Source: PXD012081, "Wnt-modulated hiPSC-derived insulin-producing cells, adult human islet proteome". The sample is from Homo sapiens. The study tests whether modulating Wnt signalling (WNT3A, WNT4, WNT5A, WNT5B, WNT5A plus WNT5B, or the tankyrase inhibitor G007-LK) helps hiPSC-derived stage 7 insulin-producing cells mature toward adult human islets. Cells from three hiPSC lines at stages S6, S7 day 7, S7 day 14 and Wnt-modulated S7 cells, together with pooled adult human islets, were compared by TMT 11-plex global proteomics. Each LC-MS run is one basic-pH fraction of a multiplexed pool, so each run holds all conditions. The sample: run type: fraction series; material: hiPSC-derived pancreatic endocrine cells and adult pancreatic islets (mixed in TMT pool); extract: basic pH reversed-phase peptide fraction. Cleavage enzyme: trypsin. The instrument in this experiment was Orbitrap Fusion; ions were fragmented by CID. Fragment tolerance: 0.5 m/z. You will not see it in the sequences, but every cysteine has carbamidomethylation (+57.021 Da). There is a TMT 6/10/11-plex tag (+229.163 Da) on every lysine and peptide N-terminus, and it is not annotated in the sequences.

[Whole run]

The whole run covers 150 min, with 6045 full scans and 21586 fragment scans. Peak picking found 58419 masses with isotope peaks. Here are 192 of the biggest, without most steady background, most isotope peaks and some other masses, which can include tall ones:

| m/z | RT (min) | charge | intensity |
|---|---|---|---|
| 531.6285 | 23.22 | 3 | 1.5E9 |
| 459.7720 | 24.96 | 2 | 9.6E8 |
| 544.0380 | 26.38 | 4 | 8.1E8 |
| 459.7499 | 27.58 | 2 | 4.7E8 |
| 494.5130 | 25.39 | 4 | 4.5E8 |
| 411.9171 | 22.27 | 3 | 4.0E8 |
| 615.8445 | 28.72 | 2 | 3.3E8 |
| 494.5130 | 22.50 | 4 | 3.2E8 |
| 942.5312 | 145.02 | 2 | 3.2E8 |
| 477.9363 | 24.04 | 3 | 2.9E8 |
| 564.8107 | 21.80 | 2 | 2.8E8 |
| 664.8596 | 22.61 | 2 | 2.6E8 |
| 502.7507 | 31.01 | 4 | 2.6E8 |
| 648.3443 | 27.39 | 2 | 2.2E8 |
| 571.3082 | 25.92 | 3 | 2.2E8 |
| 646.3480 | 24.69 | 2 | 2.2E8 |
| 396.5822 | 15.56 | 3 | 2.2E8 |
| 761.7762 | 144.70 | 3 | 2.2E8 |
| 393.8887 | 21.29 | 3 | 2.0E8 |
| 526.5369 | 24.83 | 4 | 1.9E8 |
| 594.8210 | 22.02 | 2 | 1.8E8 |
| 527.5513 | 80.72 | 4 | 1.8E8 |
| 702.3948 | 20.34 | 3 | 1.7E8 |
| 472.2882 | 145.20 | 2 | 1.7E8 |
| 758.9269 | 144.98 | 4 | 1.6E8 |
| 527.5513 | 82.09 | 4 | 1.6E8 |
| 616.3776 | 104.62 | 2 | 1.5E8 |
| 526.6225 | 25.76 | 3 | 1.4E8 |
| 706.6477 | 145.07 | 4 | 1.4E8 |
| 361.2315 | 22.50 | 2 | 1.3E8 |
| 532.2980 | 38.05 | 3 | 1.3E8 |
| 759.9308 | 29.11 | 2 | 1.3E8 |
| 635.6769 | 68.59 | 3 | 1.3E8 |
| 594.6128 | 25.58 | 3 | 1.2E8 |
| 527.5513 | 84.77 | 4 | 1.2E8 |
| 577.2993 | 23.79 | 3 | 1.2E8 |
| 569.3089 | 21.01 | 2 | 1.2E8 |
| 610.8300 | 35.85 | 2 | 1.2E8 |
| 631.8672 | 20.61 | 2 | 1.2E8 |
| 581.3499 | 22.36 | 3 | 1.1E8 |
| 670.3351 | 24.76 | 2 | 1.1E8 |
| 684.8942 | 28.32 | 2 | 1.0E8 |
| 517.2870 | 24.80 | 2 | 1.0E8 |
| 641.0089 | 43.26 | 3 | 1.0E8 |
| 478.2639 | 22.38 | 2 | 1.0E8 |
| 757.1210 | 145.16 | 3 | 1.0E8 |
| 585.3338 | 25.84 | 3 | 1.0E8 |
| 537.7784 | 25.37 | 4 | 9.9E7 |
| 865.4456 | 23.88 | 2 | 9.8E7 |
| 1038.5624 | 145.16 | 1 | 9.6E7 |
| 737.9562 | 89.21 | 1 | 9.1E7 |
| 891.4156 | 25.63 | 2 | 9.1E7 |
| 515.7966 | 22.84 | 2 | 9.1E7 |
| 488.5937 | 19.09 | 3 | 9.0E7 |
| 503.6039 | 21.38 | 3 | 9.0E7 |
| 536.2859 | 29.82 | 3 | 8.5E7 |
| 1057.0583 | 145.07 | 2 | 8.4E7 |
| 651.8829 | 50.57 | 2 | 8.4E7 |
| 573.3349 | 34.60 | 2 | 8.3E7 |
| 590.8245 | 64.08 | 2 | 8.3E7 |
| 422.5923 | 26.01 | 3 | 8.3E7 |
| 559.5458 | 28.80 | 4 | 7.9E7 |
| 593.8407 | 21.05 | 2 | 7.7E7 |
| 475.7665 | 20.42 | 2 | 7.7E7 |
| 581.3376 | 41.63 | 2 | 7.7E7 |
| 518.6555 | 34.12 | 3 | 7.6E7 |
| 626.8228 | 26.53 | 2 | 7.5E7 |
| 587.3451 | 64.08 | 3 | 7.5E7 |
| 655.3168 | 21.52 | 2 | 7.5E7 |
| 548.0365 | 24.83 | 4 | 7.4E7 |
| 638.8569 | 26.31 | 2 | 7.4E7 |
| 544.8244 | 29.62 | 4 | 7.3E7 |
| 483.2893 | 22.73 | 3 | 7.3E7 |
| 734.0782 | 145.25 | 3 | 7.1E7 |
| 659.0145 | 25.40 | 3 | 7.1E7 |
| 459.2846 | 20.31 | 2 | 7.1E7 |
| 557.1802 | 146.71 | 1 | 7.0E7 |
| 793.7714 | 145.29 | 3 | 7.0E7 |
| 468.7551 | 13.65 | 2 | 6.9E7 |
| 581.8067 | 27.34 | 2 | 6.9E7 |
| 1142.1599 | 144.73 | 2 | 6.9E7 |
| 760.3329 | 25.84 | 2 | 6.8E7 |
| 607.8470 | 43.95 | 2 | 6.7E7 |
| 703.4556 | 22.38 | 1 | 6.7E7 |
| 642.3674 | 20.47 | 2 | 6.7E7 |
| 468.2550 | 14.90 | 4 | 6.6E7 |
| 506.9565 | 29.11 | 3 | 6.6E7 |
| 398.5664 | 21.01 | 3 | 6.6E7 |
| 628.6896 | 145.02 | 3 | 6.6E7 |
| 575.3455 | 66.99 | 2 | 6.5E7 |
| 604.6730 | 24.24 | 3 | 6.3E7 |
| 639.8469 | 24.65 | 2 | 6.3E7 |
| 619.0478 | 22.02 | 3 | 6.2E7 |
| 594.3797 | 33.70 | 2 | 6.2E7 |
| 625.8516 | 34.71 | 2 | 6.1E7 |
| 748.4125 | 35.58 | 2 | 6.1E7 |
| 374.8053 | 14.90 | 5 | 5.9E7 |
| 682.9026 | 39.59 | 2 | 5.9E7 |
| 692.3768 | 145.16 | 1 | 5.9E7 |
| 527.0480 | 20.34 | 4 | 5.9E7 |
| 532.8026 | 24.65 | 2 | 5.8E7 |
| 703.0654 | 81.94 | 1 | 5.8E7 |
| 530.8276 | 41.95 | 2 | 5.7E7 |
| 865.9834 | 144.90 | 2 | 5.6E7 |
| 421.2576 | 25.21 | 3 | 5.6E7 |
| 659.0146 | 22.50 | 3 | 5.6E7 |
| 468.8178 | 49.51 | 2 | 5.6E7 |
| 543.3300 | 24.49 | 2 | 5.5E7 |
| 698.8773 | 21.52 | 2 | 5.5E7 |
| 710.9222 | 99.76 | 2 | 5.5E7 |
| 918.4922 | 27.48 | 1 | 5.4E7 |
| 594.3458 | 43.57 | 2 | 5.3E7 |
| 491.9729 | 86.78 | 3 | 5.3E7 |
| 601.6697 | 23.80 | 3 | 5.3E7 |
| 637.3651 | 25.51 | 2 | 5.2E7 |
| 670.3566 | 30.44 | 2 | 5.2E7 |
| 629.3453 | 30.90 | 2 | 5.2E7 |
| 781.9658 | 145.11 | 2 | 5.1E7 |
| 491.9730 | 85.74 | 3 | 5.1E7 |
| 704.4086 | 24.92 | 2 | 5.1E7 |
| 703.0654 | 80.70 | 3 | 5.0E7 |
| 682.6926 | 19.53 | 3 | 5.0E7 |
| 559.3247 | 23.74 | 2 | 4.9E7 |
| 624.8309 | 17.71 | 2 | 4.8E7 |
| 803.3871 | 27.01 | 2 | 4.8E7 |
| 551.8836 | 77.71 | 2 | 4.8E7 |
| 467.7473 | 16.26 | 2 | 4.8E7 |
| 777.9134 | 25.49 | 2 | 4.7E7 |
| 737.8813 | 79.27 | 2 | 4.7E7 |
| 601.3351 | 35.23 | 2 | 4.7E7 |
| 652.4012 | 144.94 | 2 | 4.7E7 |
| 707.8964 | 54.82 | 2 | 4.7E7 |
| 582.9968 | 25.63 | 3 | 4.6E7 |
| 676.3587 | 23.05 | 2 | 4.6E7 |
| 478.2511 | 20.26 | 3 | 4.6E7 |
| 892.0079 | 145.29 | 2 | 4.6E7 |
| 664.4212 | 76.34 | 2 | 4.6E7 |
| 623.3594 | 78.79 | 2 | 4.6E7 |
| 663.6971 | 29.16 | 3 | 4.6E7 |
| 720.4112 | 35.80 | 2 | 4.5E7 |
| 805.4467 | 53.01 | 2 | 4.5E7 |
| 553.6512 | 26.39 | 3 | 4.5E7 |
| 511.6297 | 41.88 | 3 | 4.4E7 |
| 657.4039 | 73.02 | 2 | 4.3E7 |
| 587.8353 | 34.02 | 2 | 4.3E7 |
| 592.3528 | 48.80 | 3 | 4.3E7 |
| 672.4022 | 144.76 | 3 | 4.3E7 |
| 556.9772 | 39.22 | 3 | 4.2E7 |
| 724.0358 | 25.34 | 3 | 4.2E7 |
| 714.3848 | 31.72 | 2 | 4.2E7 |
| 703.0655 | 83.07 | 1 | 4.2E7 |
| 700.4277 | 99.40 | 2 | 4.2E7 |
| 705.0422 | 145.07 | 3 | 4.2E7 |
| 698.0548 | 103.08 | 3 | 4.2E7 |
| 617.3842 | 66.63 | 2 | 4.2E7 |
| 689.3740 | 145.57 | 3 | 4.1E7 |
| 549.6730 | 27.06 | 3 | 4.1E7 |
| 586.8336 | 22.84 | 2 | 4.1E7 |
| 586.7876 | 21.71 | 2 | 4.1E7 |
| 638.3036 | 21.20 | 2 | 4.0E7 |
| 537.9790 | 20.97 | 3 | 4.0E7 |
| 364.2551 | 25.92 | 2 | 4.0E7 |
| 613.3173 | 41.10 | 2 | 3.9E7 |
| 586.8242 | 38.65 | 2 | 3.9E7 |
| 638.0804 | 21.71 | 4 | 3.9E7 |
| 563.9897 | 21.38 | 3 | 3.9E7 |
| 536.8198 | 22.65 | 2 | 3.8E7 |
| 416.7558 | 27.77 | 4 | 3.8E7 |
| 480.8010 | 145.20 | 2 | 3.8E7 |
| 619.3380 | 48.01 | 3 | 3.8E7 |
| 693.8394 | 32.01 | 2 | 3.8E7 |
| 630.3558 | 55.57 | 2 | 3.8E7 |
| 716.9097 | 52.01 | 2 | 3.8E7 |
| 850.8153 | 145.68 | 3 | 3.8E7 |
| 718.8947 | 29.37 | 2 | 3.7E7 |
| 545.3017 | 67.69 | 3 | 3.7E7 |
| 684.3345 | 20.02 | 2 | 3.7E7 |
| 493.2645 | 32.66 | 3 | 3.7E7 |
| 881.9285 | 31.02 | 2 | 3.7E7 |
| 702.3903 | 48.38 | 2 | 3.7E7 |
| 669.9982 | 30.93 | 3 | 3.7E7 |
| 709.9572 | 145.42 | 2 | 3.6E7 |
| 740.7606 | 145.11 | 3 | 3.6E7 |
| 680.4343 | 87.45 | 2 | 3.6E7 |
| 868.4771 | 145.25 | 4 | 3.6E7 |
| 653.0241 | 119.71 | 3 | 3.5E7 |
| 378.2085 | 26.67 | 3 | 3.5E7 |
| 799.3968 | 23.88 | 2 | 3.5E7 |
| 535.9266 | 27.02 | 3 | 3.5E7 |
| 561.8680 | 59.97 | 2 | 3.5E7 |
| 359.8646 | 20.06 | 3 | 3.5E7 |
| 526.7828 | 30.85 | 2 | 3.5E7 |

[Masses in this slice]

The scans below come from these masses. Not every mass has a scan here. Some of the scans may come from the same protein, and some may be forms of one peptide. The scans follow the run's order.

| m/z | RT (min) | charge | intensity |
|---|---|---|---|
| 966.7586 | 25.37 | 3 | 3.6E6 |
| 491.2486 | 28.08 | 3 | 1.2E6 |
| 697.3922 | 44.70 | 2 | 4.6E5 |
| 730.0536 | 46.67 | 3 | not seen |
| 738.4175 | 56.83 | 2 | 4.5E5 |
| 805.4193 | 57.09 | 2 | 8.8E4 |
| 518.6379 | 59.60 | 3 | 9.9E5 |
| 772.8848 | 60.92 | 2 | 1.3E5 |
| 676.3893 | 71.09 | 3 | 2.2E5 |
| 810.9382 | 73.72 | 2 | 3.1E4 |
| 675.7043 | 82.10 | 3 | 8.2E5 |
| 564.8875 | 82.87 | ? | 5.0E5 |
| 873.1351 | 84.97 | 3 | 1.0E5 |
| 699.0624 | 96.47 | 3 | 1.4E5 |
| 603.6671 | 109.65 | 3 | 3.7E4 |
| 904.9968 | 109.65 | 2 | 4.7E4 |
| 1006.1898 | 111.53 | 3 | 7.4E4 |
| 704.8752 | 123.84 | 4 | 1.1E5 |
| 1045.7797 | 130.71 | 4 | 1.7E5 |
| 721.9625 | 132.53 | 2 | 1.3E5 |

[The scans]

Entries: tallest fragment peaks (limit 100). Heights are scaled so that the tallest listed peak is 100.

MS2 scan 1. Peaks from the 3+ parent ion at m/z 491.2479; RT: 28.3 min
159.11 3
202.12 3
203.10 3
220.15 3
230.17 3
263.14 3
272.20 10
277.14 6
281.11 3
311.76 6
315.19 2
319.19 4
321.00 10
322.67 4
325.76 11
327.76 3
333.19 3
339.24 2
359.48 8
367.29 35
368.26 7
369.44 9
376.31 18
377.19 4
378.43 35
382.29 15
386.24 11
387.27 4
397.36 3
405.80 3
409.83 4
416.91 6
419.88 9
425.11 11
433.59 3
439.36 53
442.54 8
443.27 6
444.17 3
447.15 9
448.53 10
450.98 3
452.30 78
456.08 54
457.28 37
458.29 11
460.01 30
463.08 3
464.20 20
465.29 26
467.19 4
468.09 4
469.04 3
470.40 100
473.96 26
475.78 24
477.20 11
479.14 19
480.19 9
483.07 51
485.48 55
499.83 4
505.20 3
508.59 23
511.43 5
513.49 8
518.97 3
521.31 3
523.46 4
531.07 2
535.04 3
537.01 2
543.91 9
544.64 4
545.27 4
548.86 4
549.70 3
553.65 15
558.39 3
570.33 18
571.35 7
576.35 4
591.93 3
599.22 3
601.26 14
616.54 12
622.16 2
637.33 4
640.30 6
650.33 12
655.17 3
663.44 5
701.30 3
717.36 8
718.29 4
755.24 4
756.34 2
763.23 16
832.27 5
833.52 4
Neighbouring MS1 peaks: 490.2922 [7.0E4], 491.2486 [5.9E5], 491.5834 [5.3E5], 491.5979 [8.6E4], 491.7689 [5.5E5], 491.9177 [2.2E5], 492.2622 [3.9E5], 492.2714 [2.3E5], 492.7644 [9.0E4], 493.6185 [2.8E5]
Fragment annotation:
y2 +PR: 272.20
y3 +N: 386.24
y4 +A: 457.28
y5 +L: 570.33
y6 +M(ox): 717.36
y6^2+: 359.48
y8^2+ +SD: 460.01
y9^2+ +W: 553.65
b1 +H: 367.29
b4^2+ +WSD: 378.43
b6^2+ +M(ox)L: 508.59
b7^2+ +A: 543.91
b8^2+ +N: 601.26
y4-H2O: 439.36
a1: 339.24
p-H2O^3+: 485.48
W immonium: 159.11
y3 M+1: 387.27
y4 M+1: 458.29
y5 M+1: 571.35
y6 M+1: 718.29
Proposed peptide: HWSDM(ox)LANPR
Conf.: 99%

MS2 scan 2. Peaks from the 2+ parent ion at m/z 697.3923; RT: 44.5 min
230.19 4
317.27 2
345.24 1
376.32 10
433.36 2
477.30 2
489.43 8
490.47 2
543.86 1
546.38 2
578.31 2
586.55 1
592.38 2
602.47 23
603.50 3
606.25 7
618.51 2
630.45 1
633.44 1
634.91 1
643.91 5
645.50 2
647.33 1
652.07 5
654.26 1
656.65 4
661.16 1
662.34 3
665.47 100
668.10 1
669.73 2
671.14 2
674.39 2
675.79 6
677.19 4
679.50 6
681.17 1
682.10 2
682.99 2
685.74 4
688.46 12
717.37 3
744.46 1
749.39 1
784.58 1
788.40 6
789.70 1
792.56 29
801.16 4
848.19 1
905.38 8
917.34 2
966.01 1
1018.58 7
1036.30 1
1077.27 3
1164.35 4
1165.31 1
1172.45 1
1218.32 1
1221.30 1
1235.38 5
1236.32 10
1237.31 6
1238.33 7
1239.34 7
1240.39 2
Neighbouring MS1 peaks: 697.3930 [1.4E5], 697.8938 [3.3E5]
Fragment annotation:
y1 +K: 376.32
y2 +L: 489.43
y3 +I: 602.47
y4 +D: 717.37
y5 +A: 788.40
b1 +S: 317.27
b3 +CE: 606.25
b4 +A: 677.19
b5 +D: 792.56
b6 +I: 905.38
b7 +L: 1018.58
a3: 578.31
p-H2O^2+: 688.46
y2 M+1: 490.47
y3 M+1: 603.50
Proposed peptide: SCEADILK
Conf.: 99%

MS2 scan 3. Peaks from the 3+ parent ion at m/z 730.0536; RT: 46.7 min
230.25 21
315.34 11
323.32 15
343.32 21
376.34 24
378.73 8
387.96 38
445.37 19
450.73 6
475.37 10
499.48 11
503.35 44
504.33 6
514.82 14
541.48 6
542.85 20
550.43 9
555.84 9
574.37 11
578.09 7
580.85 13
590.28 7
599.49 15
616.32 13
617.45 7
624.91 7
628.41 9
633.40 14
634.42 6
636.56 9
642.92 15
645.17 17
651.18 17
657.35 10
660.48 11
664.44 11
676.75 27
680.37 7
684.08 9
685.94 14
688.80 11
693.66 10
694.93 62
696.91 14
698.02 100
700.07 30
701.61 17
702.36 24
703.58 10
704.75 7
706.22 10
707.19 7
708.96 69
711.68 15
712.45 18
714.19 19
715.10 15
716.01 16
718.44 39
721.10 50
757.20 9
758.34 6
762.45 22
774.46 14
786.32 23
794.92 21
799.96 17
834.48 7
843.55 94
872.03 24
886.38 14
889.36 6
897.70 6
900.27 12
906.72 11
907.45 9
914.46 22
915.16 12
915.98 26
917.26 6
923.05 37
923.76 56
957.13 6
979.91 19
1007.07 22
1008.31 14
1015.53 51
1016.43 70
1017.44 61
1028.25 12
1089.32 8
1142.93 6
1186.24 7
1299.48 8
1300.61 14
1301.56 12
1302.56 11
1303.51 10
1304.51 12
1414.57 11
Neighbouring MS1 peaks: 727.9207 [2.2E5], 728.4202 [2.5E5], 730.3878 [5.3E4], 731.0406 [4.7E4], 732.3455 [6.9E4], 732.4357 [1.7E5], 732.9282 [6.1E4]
Fragment annotation:
y1 +K: 376.34
y3^2+ +LR: 323.32
y4 +E: 774.46
y5 +D: 889.36
y5^2+: 445.37
y8^2+ +AAE: 580.85
y9^2+ +Q: 645.17
y10^2+ +N: 702.36
y12^2+ +GE: 794.92
y13^2+ +P: 843.55
y14^2+ +C: 923.76
y14^3+: 616.32
b1 +I: 343.32
b2 +C: 503.35
b4 +PG: 657.35
b6^2+ +EN: 450.73
b7^2+ +Q: 514.82
b8^2+ +A: 550.43
b10 +AE: 1299.48
b11 +D: 1414.57
y13-H2O^2+: 834.48
b8-H2O^2+: 541.48
a1: 315.34
a2: 475.37
y8^3+ or y4^2+: 387.96
b2 M+1: 504.33
Proposed peptide: ICPGENQAAEDELRK
Conf.: 99%

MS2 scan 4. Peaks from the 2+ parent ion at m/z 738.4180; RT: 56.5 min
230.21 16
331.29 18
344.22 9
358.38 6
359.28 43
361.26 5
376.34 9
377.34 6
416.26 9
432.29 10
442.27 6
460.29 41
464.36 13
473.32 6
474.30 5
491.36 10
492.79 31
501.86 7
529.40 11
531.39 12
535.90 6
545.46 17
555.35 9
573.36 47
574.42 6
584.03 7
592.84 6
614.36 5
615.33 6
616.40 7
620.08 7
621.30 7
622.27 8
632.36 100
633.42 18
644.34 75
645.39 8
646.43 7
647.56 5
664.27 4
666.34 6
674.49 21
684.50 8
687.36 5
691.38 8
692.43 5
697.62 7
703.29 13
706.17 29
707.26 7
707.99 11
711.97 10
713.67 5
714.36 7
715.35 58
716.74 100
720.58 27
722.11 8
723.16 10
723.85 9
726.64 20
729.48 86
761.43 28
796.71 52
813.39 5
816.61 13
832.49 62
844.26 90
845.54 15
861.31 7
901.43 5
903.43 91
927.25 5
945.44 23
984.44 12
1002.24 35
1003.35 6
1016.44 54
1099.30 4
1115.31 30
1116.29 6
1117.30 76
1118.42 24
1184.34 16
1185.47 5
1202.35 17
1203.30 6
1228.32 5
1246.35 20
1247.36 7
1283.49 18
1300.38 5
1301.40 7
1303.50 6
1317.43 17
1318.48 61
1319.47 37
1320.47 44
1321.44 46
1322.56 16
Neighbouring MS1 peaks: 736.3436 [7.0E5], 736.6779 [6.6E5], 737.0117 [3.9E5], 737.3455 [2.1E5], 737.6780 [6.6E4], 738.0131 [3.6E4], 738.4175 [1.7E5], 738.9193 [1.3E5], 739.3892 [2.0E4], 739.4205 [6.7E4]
Fragment annotation:
y3 +SVR: 361.26
y5 +GL: 531.39
y6 +T: 632.36
y7 +E: 761.43
y8 +A: 832.49
y9 +A: 903.43
y10 +L: 1016.44
y11 +T: 1117.30
b1 +E: 359.28
b2 +T: 460.29
b3 +L: 573.36
b4 +A: 644.34
b5 +A: 715.35
b6 +E: 844.26
b7 +T: 945.44
b8 +G: 1002.24
y3-NH3: 344.22
y6-H2O: 614.36
y6-NH3: 615.33
b2-H2O: 442.27
b3-H2O: 555.35
b8-H2O: 984.44
a1: 331.29
a2: 432.29
a3: 545.46
a4: 616.40
a5: 687.36
p-H2O^2+: 729.48
b3 M+1: 574.42
y6 M+1: 633.42
b4 M+1: 645.39
b8 M+1: 1003.35
y11 M+1: 1118.42
Proposed peptide: ETLAAETGLSVR
Conf.: 99%

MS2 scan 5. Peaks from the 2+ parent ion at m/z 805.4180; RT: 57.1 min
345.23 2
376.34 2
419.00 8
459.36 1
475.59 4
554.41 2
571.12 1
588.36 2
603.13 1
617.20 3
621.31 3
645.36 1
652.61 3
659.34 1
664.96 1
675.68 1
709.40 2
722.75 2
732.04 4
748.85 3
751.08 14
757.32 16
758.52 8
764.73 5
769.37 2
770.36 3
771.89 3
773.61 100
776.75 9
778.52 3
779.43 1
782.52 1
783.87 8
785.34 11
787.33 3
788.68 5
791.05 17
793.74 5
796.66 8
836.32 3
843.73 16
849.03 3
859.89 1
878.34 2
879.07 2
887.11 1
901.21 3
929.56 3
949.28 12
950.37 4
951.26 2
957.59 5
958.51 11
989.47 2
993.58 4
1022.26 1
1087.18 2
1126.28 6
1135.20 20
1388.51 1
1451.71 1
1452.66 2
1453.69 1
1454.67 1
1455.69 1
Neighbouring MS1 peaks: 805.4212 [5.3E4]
Fragment annotation:
b3 +DNE: 588.36
b5-H2O: 770.36
p-H2O^2+: 796.66
Proposed peptide: DNEAEIWM(ox)K
Conf.: 90%

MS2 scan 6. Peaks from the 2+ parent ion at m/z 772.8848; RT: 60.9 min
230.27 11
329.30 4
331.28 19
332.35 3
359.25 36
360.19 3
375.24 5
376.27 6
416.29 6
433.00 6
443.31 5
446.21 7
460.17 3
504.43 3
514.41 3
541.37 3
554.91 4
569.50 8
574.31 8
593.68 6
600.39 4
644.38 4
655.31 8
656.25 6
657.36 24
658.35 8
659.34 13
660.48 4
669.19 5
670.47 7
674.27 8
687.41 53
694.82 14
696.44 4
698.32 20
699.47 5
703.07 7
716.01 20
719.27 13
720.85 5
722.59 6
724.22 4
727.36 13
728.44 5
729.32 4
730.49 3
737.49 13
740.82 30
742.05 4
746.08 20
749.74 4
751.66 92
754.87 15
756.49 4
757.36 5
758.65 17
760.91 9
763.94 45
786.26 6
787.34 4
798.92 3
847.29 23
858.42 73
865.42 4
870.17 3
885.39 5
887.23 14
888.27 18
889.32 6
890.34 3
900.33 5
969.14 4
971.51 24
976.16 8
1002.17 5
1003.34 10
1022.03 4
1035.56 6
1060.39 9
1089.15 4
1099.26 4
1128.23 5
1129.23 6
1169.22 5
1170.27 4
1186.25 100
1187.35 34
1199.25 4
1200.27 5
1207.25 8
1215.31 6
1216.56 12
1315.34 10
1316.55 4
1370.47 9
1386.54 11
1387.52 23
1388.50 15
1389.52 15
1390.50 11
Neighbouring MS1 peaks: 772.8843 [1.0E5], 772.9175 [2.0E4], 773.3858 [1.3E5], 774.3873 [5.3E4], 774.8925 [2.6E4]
Fragment annotation:
y5: 746.08
y6 +T: 847.29
y9 +PLE: 1186.25
b1 +E: 359.25
b3 +PL: 569.50
b4 +E: 698.32
b6 +TT: 900.33
b7 +C: 1060.39
b9 +FY: 1370.47
a1: 331.28
a3: 541.37
a4: 670.47
p-H2O^2+: 763.94
b1 M+1: 360.19
b4 M+1: 699.47
y9 M+1: 1187.35
Proposed peptide: EPLETTCFYR
Conf.: 99%

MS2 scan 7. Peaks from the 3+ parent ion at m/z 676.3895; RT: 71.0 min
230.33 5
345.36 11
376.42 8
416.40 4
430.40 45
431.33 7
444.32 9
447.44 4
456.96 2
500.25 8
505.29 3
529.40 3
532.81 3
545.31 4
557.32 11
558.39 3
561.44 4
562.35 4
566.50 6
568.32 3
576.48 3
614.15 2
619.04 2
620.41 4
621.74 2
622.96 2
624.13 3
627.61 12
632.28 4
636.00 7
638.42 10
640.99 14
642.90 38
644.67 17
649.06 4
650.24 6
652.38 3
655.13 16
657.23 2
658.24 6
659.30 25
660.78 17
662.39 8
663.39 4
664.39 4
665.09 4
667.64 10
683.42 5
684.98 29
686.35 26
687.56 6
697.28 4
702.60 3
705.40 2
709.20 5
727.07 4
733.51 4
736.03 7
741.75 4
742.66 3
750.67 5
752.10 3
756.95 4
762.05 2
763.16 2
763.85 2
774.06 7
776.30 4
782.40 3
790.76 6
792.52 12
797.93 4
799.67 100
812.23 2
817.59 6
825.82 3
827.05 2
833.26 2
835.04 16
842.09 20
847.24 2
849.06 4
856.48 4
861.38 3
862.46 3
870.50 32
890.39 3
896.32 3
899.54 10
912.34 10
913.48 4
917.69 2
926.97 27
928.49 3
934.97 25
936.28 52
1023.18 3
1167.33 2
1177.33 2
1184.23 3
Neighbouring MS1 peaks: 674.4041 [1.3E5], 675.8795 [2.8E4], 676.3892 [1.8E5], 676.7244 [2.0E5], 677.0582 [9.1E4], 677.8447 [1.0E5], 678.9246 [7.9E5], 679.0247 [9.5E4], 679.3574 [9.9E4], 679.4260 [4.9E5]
Fragment annotation:
y4: 430.40
y5 +D: 545.31
y6 +N: 659.30
y12^2+: 792.52
y13^2+ +V: 842.09
b1 +D: 345.36
b2 +V: 444.32
b3 +I: 557.32
b4 +E: 686.35
b7^2+ +PIK: 627.61
b8^2+ +D: 684.98
b10^2+ +ND: 799.67
b11^2+ +A: 835.04
b12^2+ +A: 870.50
b13^2+ +I: 926.97
a3: 529.40
y4 M+1: 431.33
b3 M+1: 558.39
Proposed peptide: DVIEPIKDNDAAIR
Conf.: 99%

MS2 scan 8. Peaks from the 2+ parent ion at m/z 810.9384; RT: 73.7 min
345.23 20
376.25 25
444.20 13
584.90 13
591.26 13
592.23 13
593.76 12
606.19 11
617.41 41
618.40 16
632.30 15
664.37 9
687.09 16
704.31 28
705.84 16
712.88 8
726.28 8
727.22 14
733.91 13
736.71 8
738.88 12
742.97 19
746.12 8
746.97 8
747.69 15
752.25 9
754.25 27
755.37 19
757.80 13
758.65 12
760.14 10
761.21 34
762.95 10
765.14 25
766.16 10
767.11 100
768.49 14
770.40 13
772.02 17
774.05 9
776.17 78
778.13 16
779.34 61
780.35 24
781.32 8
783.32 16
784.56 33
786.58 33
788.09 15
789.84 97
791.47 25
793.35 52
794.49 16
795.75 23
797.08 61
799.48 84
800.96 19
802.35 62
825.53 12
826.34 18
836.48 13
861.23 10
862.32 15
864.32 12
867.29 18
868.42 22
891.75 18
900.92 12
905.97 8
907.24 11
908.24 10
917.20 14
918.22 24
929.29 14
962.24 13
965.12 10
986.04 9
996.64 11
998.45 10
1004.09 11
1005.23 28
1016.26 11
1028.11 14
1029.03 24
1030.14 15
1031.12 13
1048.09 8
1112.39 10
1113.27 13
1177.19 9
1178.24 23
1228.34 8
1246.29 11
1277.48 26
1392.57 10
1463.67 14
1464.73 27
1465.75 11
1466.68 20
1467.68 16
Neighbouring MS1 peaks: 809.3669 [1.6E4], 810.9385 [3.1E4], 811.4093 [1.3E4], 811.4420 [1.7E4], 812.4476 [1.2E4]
Fragment annotation:
y1 +K: 376.25
y4 +PSG: 617.41
y5 +S: 704.31
y6 +Y: 867.29
b1 +D: 345.23
b2 +V: 444.20
b3 +F: 591.26
b4 +Y: 754.25
b9-NH3: 1228.34
a4: 726.28
p-H2O^2+: 802.35
y4 M+1: 618.40
Proposed peptide: DVFYYSPSGK
Conf.: 90%

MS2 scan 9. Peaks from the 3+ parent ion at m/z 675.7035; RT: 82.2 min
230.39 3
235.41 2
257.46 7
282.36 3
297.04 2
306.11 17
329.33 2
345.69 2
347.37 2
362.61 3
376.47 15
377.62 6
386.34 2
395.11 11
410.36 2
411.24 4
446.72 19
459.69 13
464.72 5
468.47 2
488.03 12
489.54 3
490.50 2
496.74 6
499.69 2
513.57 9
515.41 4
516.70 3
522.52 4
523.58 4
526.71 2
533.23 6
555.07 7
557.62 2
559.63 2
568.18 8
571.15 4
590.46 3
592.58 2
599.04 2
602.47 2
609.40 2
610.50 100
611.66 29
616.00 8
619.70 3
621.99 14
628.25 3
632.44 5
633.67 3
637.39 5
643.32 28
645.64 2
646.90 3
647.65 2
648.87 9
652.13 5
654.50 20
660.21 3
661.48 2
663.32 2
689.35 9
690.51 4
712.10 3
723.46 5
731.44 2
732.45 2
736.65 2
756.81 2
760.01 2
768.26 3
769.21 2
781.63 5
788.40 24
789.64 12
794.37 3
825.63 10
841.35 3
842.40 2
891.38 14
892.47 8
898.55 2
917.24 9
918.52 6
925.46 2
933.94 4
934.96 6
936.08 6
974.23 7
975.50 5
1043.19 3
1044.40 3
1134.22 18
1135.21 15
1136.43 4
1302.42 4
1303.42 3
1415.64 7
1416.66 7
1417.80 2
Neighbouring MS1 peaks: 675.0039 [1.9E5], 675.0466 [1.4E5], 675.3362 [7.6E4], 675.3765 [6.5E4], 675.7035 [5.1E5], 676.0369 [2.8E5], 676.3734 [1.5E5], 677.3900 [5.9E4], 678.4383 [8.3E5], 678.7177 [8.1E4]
Fragment annotation:
y1 +K: 376.47
y2 +H: 513.57
y3 +P: 610.50
y3^2+: 306.11
y4 +L: 723.46
y5 +A: 794.37
y6 +P: 891.38
y13^2+: 781.63
b4: 632.44
b5 +G: 689.35
b6 +V: 788.40
b7 +E: 917.24
b8^2+ +G: 488.03
b12: 1415.64
b14^2+ +PH: 825.63
a3: 533.23
y6^2+ or y10^3+: 446.72
y1 M+1: 377.62
y3 M+1: 611.66
b5 M+1: 690.51
y6 M+1: 892.47
b12 M+1: 1416.66
Proposed peptide: FSPAGVEGCPALPHK
Conf.: 99%

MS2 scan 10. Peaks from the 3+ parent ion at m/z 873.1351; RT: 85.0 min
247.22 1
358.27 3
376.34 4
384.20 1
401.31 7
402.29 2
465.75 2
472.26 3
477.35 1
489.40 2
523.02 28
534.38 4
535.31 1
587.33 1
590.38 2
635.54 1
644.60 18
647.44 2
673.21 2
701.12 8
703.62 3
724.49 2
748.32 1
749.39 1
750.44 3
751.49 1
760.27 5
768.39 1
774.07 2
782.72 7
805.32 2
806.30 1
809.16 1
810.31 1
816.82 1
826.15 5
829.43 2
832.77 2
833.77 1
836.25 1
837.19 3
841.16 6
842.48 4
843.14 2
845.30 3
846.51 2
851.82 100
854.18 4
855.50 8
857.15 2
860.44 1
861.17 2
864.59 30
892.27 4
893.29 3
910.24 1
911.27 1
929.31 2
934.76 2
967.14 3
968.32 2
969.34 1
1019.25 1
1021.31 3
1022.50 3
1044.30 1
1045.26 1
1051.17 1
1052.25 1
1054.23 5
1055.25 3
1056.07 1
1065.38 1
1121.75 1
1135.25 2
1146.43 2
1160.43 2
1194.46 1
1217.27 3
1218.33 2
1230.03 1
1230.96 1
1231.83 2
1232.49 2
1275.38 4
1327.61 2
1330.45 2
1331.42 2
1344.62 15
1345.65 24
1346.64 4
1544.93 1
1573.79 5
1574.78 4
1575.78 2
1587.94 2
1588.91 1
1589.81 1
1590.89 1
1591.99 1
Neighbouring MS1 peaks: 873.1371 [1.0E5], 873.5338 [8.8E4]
Fragment annotation:
y1 +K: 376.34
y7: 1054.23
y9 +IY: 1330.45
y12 +GAD: 1573.79
b6^2+: 523.02
b9^2+ +GAD: 644.60
b10^2+ +I: 701.12
b12^2+ +YS: 826.15
y1-H2O: 358.27
y2-NH3: 472.26
y7 M+1: 1055.25
y9 M+1: 1331.42
y12 M+1: 1574.78
Proposed peptide: AKASLN(deam)GADIYSGCCTLK
Conf.: 95%

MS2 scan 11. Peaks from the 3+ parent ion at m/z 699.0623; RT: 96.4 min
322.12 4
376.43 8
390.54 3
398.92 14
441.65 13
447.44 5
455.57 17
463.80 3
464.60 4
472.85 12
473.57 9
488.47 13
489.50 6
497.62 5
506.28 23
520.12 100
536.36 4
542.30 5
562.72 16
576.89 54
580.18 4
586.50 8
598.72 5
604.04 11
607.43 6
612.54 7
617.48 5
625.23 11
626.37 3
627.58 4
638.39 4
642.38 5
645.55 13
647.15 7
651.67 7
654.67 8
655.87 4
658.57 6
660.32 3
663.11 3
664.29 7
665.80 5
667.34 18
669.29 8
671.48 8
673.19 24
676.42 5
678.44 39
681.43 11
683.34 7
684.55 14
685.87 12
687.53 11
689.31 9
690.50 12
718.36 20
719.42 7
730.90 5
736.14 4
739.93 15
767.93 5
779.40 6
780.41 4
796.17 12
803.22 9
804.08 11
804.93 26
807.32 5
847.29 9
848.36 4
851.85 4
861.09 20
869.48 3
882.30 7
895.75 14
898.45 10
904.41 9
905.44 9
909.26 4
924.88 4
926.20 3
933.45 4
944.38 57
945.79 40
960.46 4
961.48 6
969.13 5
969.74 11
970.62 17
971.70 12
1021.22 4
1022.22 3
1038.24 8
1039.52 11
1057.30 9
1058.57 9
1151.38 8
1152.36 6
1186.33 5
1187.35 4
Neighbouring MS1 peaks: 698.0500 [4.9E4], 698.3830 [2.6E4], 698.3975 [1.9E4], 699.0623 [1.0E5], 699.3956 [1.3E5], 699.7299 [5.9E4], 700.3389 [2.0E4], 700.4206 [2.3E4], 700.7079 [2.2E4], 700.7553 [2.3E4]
Fragment annotation:
y4: 488.47
y6 +TE: 718.36
y7 +E: 847.29
y8 +P: 944.38
y8^2+: 472.85
y12^2+: 678.44
b3 +RQQ: 642.38
b5^2+ +PG: 398.92
b6^2+ +I: 455.57
b7^2+ +E: 520.12
b10^2+ +LPE: 689.31
b11^2+ +T: 739.93
b12^2+ +E: 804.93
b13^2+ +L: 861.09
b14^2+ +S: 904.41
b5-NH3: 779.40
b3-NH3 or b9^2+: 625.23
y4 M+1: 489.50
y6 M+1: 719.42
b5-NH3 M+1: 780.41
y7 M+1: 848.36
Proposed peptide: RQQPGIELPETELSLR
Conf.: 99%

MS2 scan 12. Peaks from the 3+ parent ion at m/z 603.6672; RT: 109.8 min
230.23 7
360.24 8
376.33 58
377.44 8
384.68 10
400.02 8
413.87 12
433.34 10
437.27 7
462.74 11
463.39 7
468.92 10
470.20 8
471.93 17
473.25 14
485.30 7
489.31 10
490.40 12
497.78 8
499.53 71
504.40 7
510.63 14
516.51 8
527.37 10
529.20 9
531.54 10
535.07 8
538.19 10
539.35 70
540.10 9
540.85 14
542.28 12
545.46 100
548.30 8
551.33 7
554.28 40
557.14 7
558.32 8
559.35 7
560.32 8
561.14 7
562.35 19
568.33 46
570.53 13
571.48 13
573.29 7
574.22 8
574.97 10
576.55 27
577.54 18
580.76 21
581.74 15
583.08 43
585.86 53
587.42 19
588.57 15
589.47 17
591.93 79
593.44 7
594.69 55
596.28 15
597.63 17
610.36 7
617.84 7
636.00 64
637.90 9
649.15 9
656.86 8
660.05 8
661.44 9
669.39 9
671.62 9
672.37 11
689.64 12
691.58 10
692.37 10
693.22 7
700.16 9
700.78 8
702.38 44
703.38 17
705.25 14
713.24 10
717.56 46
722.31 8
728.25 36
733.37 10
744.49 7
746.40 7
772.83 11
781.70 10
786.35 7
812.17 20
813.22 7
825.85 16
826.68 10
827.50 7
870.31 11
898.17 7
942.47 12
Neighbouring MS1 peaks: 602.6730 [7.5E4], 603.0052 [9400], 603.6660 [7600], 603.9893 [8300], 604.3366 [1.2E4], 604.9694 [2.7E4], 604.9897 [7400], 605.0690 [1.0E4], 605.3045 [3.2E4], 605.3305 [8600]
Fragment annotation:
y1 +K: 376.33
y2 +Y: 539.35
y3 +Y: 702.38
y5^2+ +SF: 468.92
b5: 786.35
b6^2+ +S: 437.27
b8^2+ +SF: 554.28
b9^2+ +Y: 636.00
b10^2+ +Y: 717.56
b2-NH3: 470.20
b8-H2O^2+: 545.46
a3: 558.32
b3-H2O or y7^2+: 568.33
y1 M+1: 377.44
y3 M+1: 703.38
Proposed peptide: EQVSISSFYYK
Conf.: 99%

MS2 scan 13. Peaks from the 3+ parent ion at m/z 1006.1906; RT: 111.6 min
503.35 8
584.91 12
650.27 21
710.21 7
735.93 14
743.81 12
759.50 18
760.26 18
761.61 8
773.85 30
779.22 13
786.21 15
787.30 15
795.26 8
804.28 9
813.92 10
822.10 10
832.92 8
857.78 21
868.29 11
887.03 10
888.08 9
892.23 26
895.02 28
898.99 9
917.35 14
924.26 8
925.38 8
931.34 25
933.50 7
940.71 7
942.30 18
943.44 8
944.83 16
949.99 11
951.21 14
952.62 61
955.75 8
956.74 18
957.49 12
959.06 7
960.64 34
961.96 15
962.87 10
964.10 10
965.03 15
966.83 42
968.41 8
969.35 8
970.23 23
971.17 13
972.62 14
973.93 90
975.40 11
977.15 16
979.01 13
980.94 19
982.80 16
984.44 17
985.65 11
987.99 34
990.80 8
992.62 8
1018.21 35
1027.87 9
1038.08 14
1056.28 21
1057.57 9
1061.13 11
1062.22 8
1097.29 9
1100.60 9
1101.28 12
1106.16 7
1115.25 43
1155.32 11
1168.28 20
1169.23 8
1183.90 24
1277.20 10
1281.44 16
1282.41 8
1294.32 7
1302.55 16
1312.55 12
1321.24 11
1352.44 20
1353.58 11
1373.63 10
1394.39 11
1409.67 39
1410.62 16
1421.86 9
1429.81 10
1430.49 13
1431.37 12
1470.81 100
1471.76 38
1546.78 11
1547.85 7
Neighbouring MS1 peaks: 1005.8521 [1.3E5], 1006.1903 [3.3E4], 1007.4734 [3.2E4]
Fragment annotation:
y5: 779.22
y6 +Y: 942.30
y7 +N: 1056.28
y8 +V: 1155.32
y9 +F: 1302.55
y10 +A: 1373.63
y11 +P: 1470.81
y11^2+: 735.93
y12^2+ +H: 804.28
y13^2+ +G: 832.92
y14^2+ +A: 868.29
y19^2+: 1183.90
y21^2+ +AD: 1277.20
b4: 650.27
b6 +NQ: 892.23
b8 +IY: 1168.28
b9 +I: 1281.44
b10 +A: 1352.44
b11 +G: 1409.67
b12 +H: 1546.78
b12^2+: 773.85
b14^2+ +PA: 857.78
b15^2+ +F: 931.34
b16^2+ +V: 980.94
b17^2+ +N: 1038.08
b22^2+: 1321.24
y12-H2O^2+: 795.26
y6 M+1: 943.44
b8 M+1: 1169.23
b9 M+1: 1282.41
b10 M+1: 1353.58
b11 M+1: 1410.62
y11 M+1: 1471.76
b12 M+1: 1547.85
Proposed peptide: YAADNQIYIAGHPAFVNYSTSQK
Conf.: 99%

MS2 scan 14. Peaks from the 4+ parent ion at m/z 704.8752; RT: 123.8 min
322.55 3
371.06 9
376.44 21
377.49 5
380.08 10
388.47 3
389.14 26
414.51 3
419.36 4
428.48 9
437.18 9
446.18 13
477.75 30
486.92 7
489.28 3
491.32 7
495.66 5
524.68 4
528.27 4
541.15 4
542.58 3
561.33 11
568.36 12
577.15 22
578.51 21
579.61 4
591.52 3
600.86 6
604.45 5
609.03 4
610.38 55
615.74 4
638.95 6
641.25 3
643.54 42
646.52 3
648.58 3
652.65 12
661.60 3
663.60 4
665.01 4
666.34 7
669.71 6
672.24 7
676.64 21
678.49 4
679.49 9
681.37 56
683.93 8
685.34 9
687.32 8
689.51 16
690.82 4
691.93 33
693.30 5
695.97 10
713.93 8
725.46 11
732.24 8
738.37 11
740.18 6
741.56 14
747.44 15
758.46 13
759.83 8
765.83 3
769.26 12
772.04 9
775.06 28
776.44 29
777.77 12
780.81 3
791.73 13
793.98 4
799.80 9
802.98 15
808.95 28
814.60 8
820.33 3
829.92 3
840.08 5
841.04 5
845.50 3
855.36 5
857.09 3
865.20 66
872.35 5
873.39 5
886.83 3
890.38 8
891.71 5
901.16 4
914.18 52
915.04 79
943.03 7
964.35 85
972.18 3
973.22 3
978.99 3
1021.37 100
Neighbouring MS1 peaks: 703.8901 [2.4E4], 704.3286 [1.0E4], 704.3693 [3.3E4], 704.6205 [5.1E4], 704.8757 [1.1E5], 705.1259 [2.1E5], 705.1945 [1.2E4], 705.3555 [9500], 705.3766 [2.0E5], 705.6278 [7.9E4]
Fragment annotation:
y1 +K: 376.44
y3 +TT: 578.51
y4 +T: 679.49
y11^2+: 769.26
b3 +YHI: 643.54
b11^2+: 791.73
b12^2+ +F: 865.20
b13^3+ +V: 610.38
b14^2+ +V: 964.35
b15^2+ +N: 1021.37
b15^3+: 681.37
b10-H2O^2+: 689.51
y1 M+1: 377.49
y3 M+1: 579.61
Proposed peptide: YHINSVHAEDWFVVNPTTTK
Conf.: 99%

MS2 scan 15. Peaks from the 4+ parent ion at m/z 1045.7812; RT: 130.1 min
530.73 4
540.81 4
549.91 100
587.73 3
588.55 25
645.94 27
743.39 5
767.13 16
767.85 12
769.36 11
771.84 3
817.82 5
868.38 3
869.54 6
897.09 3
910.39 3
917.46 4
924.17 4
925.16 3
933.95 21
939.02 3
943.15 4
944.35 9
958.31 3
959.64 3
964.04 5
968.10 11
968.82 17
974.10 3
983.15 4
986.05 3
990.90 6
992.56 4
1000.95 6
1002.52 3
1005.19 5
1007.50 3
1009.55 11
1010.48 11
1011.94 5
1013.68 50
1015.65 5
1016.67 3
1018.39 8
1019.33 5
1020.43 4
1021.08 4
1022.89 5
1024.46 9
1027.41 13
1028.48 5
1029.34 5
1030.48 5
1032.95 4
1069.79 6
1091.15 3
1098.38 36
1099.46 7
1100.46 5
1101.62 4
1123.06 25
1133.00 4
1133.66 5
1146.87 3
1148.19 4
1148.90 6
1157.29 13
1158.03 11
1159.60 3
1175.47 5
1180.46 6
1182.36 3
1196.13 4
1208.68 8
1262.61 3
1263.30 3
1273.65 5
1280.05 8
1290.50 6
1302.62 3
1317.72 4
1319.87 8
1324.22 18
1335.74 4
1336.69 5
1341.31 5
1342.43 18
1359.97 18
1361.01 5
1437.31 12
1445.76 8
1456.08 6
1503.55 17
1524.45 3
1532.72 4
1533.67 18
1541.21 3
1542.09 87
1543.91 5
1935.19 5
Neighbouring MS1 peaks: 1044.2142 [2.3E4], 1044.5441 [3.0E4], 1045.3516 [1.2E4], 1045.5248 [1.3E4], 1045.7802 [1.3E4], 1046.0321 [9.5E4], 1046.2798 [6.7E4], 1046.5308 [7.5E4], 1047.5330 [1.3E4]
Fragment annotation:
y4: 743.39
y6 +SN: 944.35
y8 +PG: 1098.38
y8^2+: 549.91
y16^2+: 933.95
y17^2+ +N: 990.90
y19^2+ +YT: 1123.06
y20^2+ +D: 1180.46
y22^2+ +TW: 1324.22
y25^2+ +DQD: 1503.55
b6: 1175.47
b6^2+: 588.55
b7 +D: 1290.50
b7^2+: 645.94
b9 +QD: 1533.67
b9^2+: 767.13
b12^2+ +TWD: 968.82
b15^2+ +YTN: 1157.29
b18^2+ +PNL: 1319.87
b23^2+: 1542.09
y8 M+1: 1099.46
Proposed peptide: LNVFKN(deam)DQDTWDYTNPNLSGQGDPGSNPNKR
Conf.: 70%
Close rivals: LN(deam)VFKNDQDTWDYTNPNLSGQGDPGSNPNKR (10%); LNVFKNDQDTWDYTNPNLSGQGDPGSNPNKR picked at isotope +1 (10%)

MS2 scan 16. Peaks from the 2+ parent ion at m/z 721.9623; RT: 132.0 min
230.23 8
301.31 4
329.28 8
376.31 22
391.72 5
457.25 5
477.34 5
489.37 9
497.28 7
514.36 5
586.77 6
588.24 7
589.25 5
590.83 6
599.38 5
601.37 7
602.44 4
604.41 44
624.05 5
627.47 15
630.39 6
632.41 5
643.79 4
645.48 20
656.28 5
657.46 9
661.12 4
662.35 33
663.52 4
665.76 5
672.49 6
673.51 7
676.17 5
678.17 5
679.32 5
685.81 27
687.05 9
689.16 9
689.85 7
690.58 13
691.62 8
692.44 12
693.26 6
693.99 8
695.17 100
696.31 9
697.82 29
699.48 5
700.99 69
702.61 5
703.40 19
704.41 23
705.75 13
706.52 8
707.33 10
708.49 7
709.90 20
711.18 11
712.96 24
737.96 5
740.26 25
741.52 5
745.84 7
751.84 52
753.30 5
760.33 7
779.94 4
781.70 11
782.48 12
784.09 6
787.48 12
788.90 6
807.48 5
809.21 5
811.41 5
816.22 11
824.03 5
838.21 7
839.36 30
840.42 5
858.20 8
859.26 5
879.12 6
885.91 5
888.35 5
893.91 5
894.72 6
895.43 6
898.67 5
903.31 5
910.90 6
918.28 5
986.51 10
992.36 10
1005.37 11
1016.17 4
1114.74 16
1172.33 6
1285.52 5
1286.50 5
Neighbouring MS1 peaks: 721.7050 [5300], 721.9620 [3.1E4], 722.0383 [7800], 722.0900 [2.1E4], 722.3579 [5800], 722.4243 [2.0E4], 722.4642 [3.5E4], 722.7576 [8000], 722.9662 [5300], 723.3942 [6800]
Fragment annotation:
y1 +K: 376.31
y3 +PM: 604.41
y4 +V: 703.40
y7 +GLL: 986.51
y8 +Q: 1114.74
b1 +V: 329.28
b2 +Q: 457.25
b3 +G: 514.36
b4 +L: 627.47
b5 +L: 740.26
b6 +V: 839.36
y2-H2O: 489.37
b3-NH3: 497.28
a1: 301.31
p-H2O^2+: 712.96
b6 M+1: 840.42
Proposed peptide: VQGLLVPMK
Conf.: 99%

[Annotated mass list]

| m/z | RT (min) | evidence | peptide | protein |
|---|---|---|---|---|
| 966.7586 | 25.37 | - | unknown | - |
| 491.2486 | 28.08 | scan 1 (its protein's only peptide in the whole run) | HWSDM(ox)LANPR | SYT1 (or a close relative) (rests on one peptide) |
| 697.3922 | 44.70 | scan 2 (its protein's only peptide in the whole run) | SCEADILK | DZIP3 (rests on one peptide) |
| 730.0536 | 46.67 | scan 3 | ICPGENQAAEDELRK | PMS2 |
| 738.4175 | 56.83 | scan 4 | ETLAAETGLSVR | LMX1A (or a close relative) |
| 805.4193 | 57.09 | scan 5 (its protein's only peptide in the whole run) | DNEAEIWM(ox)K | TMTC3 (rests on one peptide) |
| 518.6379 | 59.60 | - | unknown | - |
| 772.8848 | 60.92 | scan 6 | EPLETTCFYR | LMX1A |
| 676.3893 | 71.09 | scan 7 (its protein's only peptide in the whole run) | DVIEPIKDNDAAIR | MTHFR (rests on one peptide) |
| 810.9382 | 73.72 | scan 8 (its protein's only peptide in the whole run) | DVFYYSPSGK | MBD3 (rests on one peptide) |
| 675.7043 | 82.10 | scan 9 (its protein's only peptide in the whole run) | FSPAGVEGCPALPHK | AASS (rests on one peptide) |
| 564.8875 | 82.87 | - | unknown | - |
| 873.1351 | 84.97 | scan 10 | AKASLN(deam)GADIYSGCCTLK | HNRNPL |
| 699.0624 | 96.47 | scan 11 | RQQPGIELPETELSLR | ZNF512 |
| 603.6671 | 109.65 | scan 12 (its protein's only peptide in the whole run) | EQVSISSFYYK | WDR59 (rests on one peptide) |
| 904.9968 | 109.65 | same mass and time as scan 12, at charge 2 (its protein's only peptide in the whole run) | EQVSISSFYYK | WDR59 (rests on one peptide) |
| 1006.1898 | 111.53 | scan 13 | YAADNQIYIAGHPAFVNYSTSQK | HNRNPL |
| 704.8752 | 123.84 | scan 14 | YHINSVHAEDWFVVNPTTTK | ZNF512 |
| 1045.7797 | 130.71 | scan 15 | LNVFKN(deam)DQDTWDYTNPNLSGQGDPGSNPNKR (modification uncertain) | HNRNPL |
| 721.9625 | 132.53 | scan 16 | VQGLLVPMK | NUP214 |

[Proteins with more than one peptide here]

- Scans 4 and 6: 2 peptides of LIM homeobox transcription factor 1-alpha (LMX1A, Q8TE12). These scans cover residues 67-76 and 226-237 of its 382 residues. 1 of the peptides could also come from a close relative.
- Scans 10, 13 and 15: 3 peptides of Heterogeneous nuclear ribonucleoprotein L (HNRNPL, P14866). These scans cover residues 156-178, 247-264 and 273-303 of its 589 residues.
- Scans 11 and 14: 2 peptides of Zinc finger protein 512 (ZNF512, Q96ME7). These scans cover residues 457-476 and 507-522 of its 567 residues.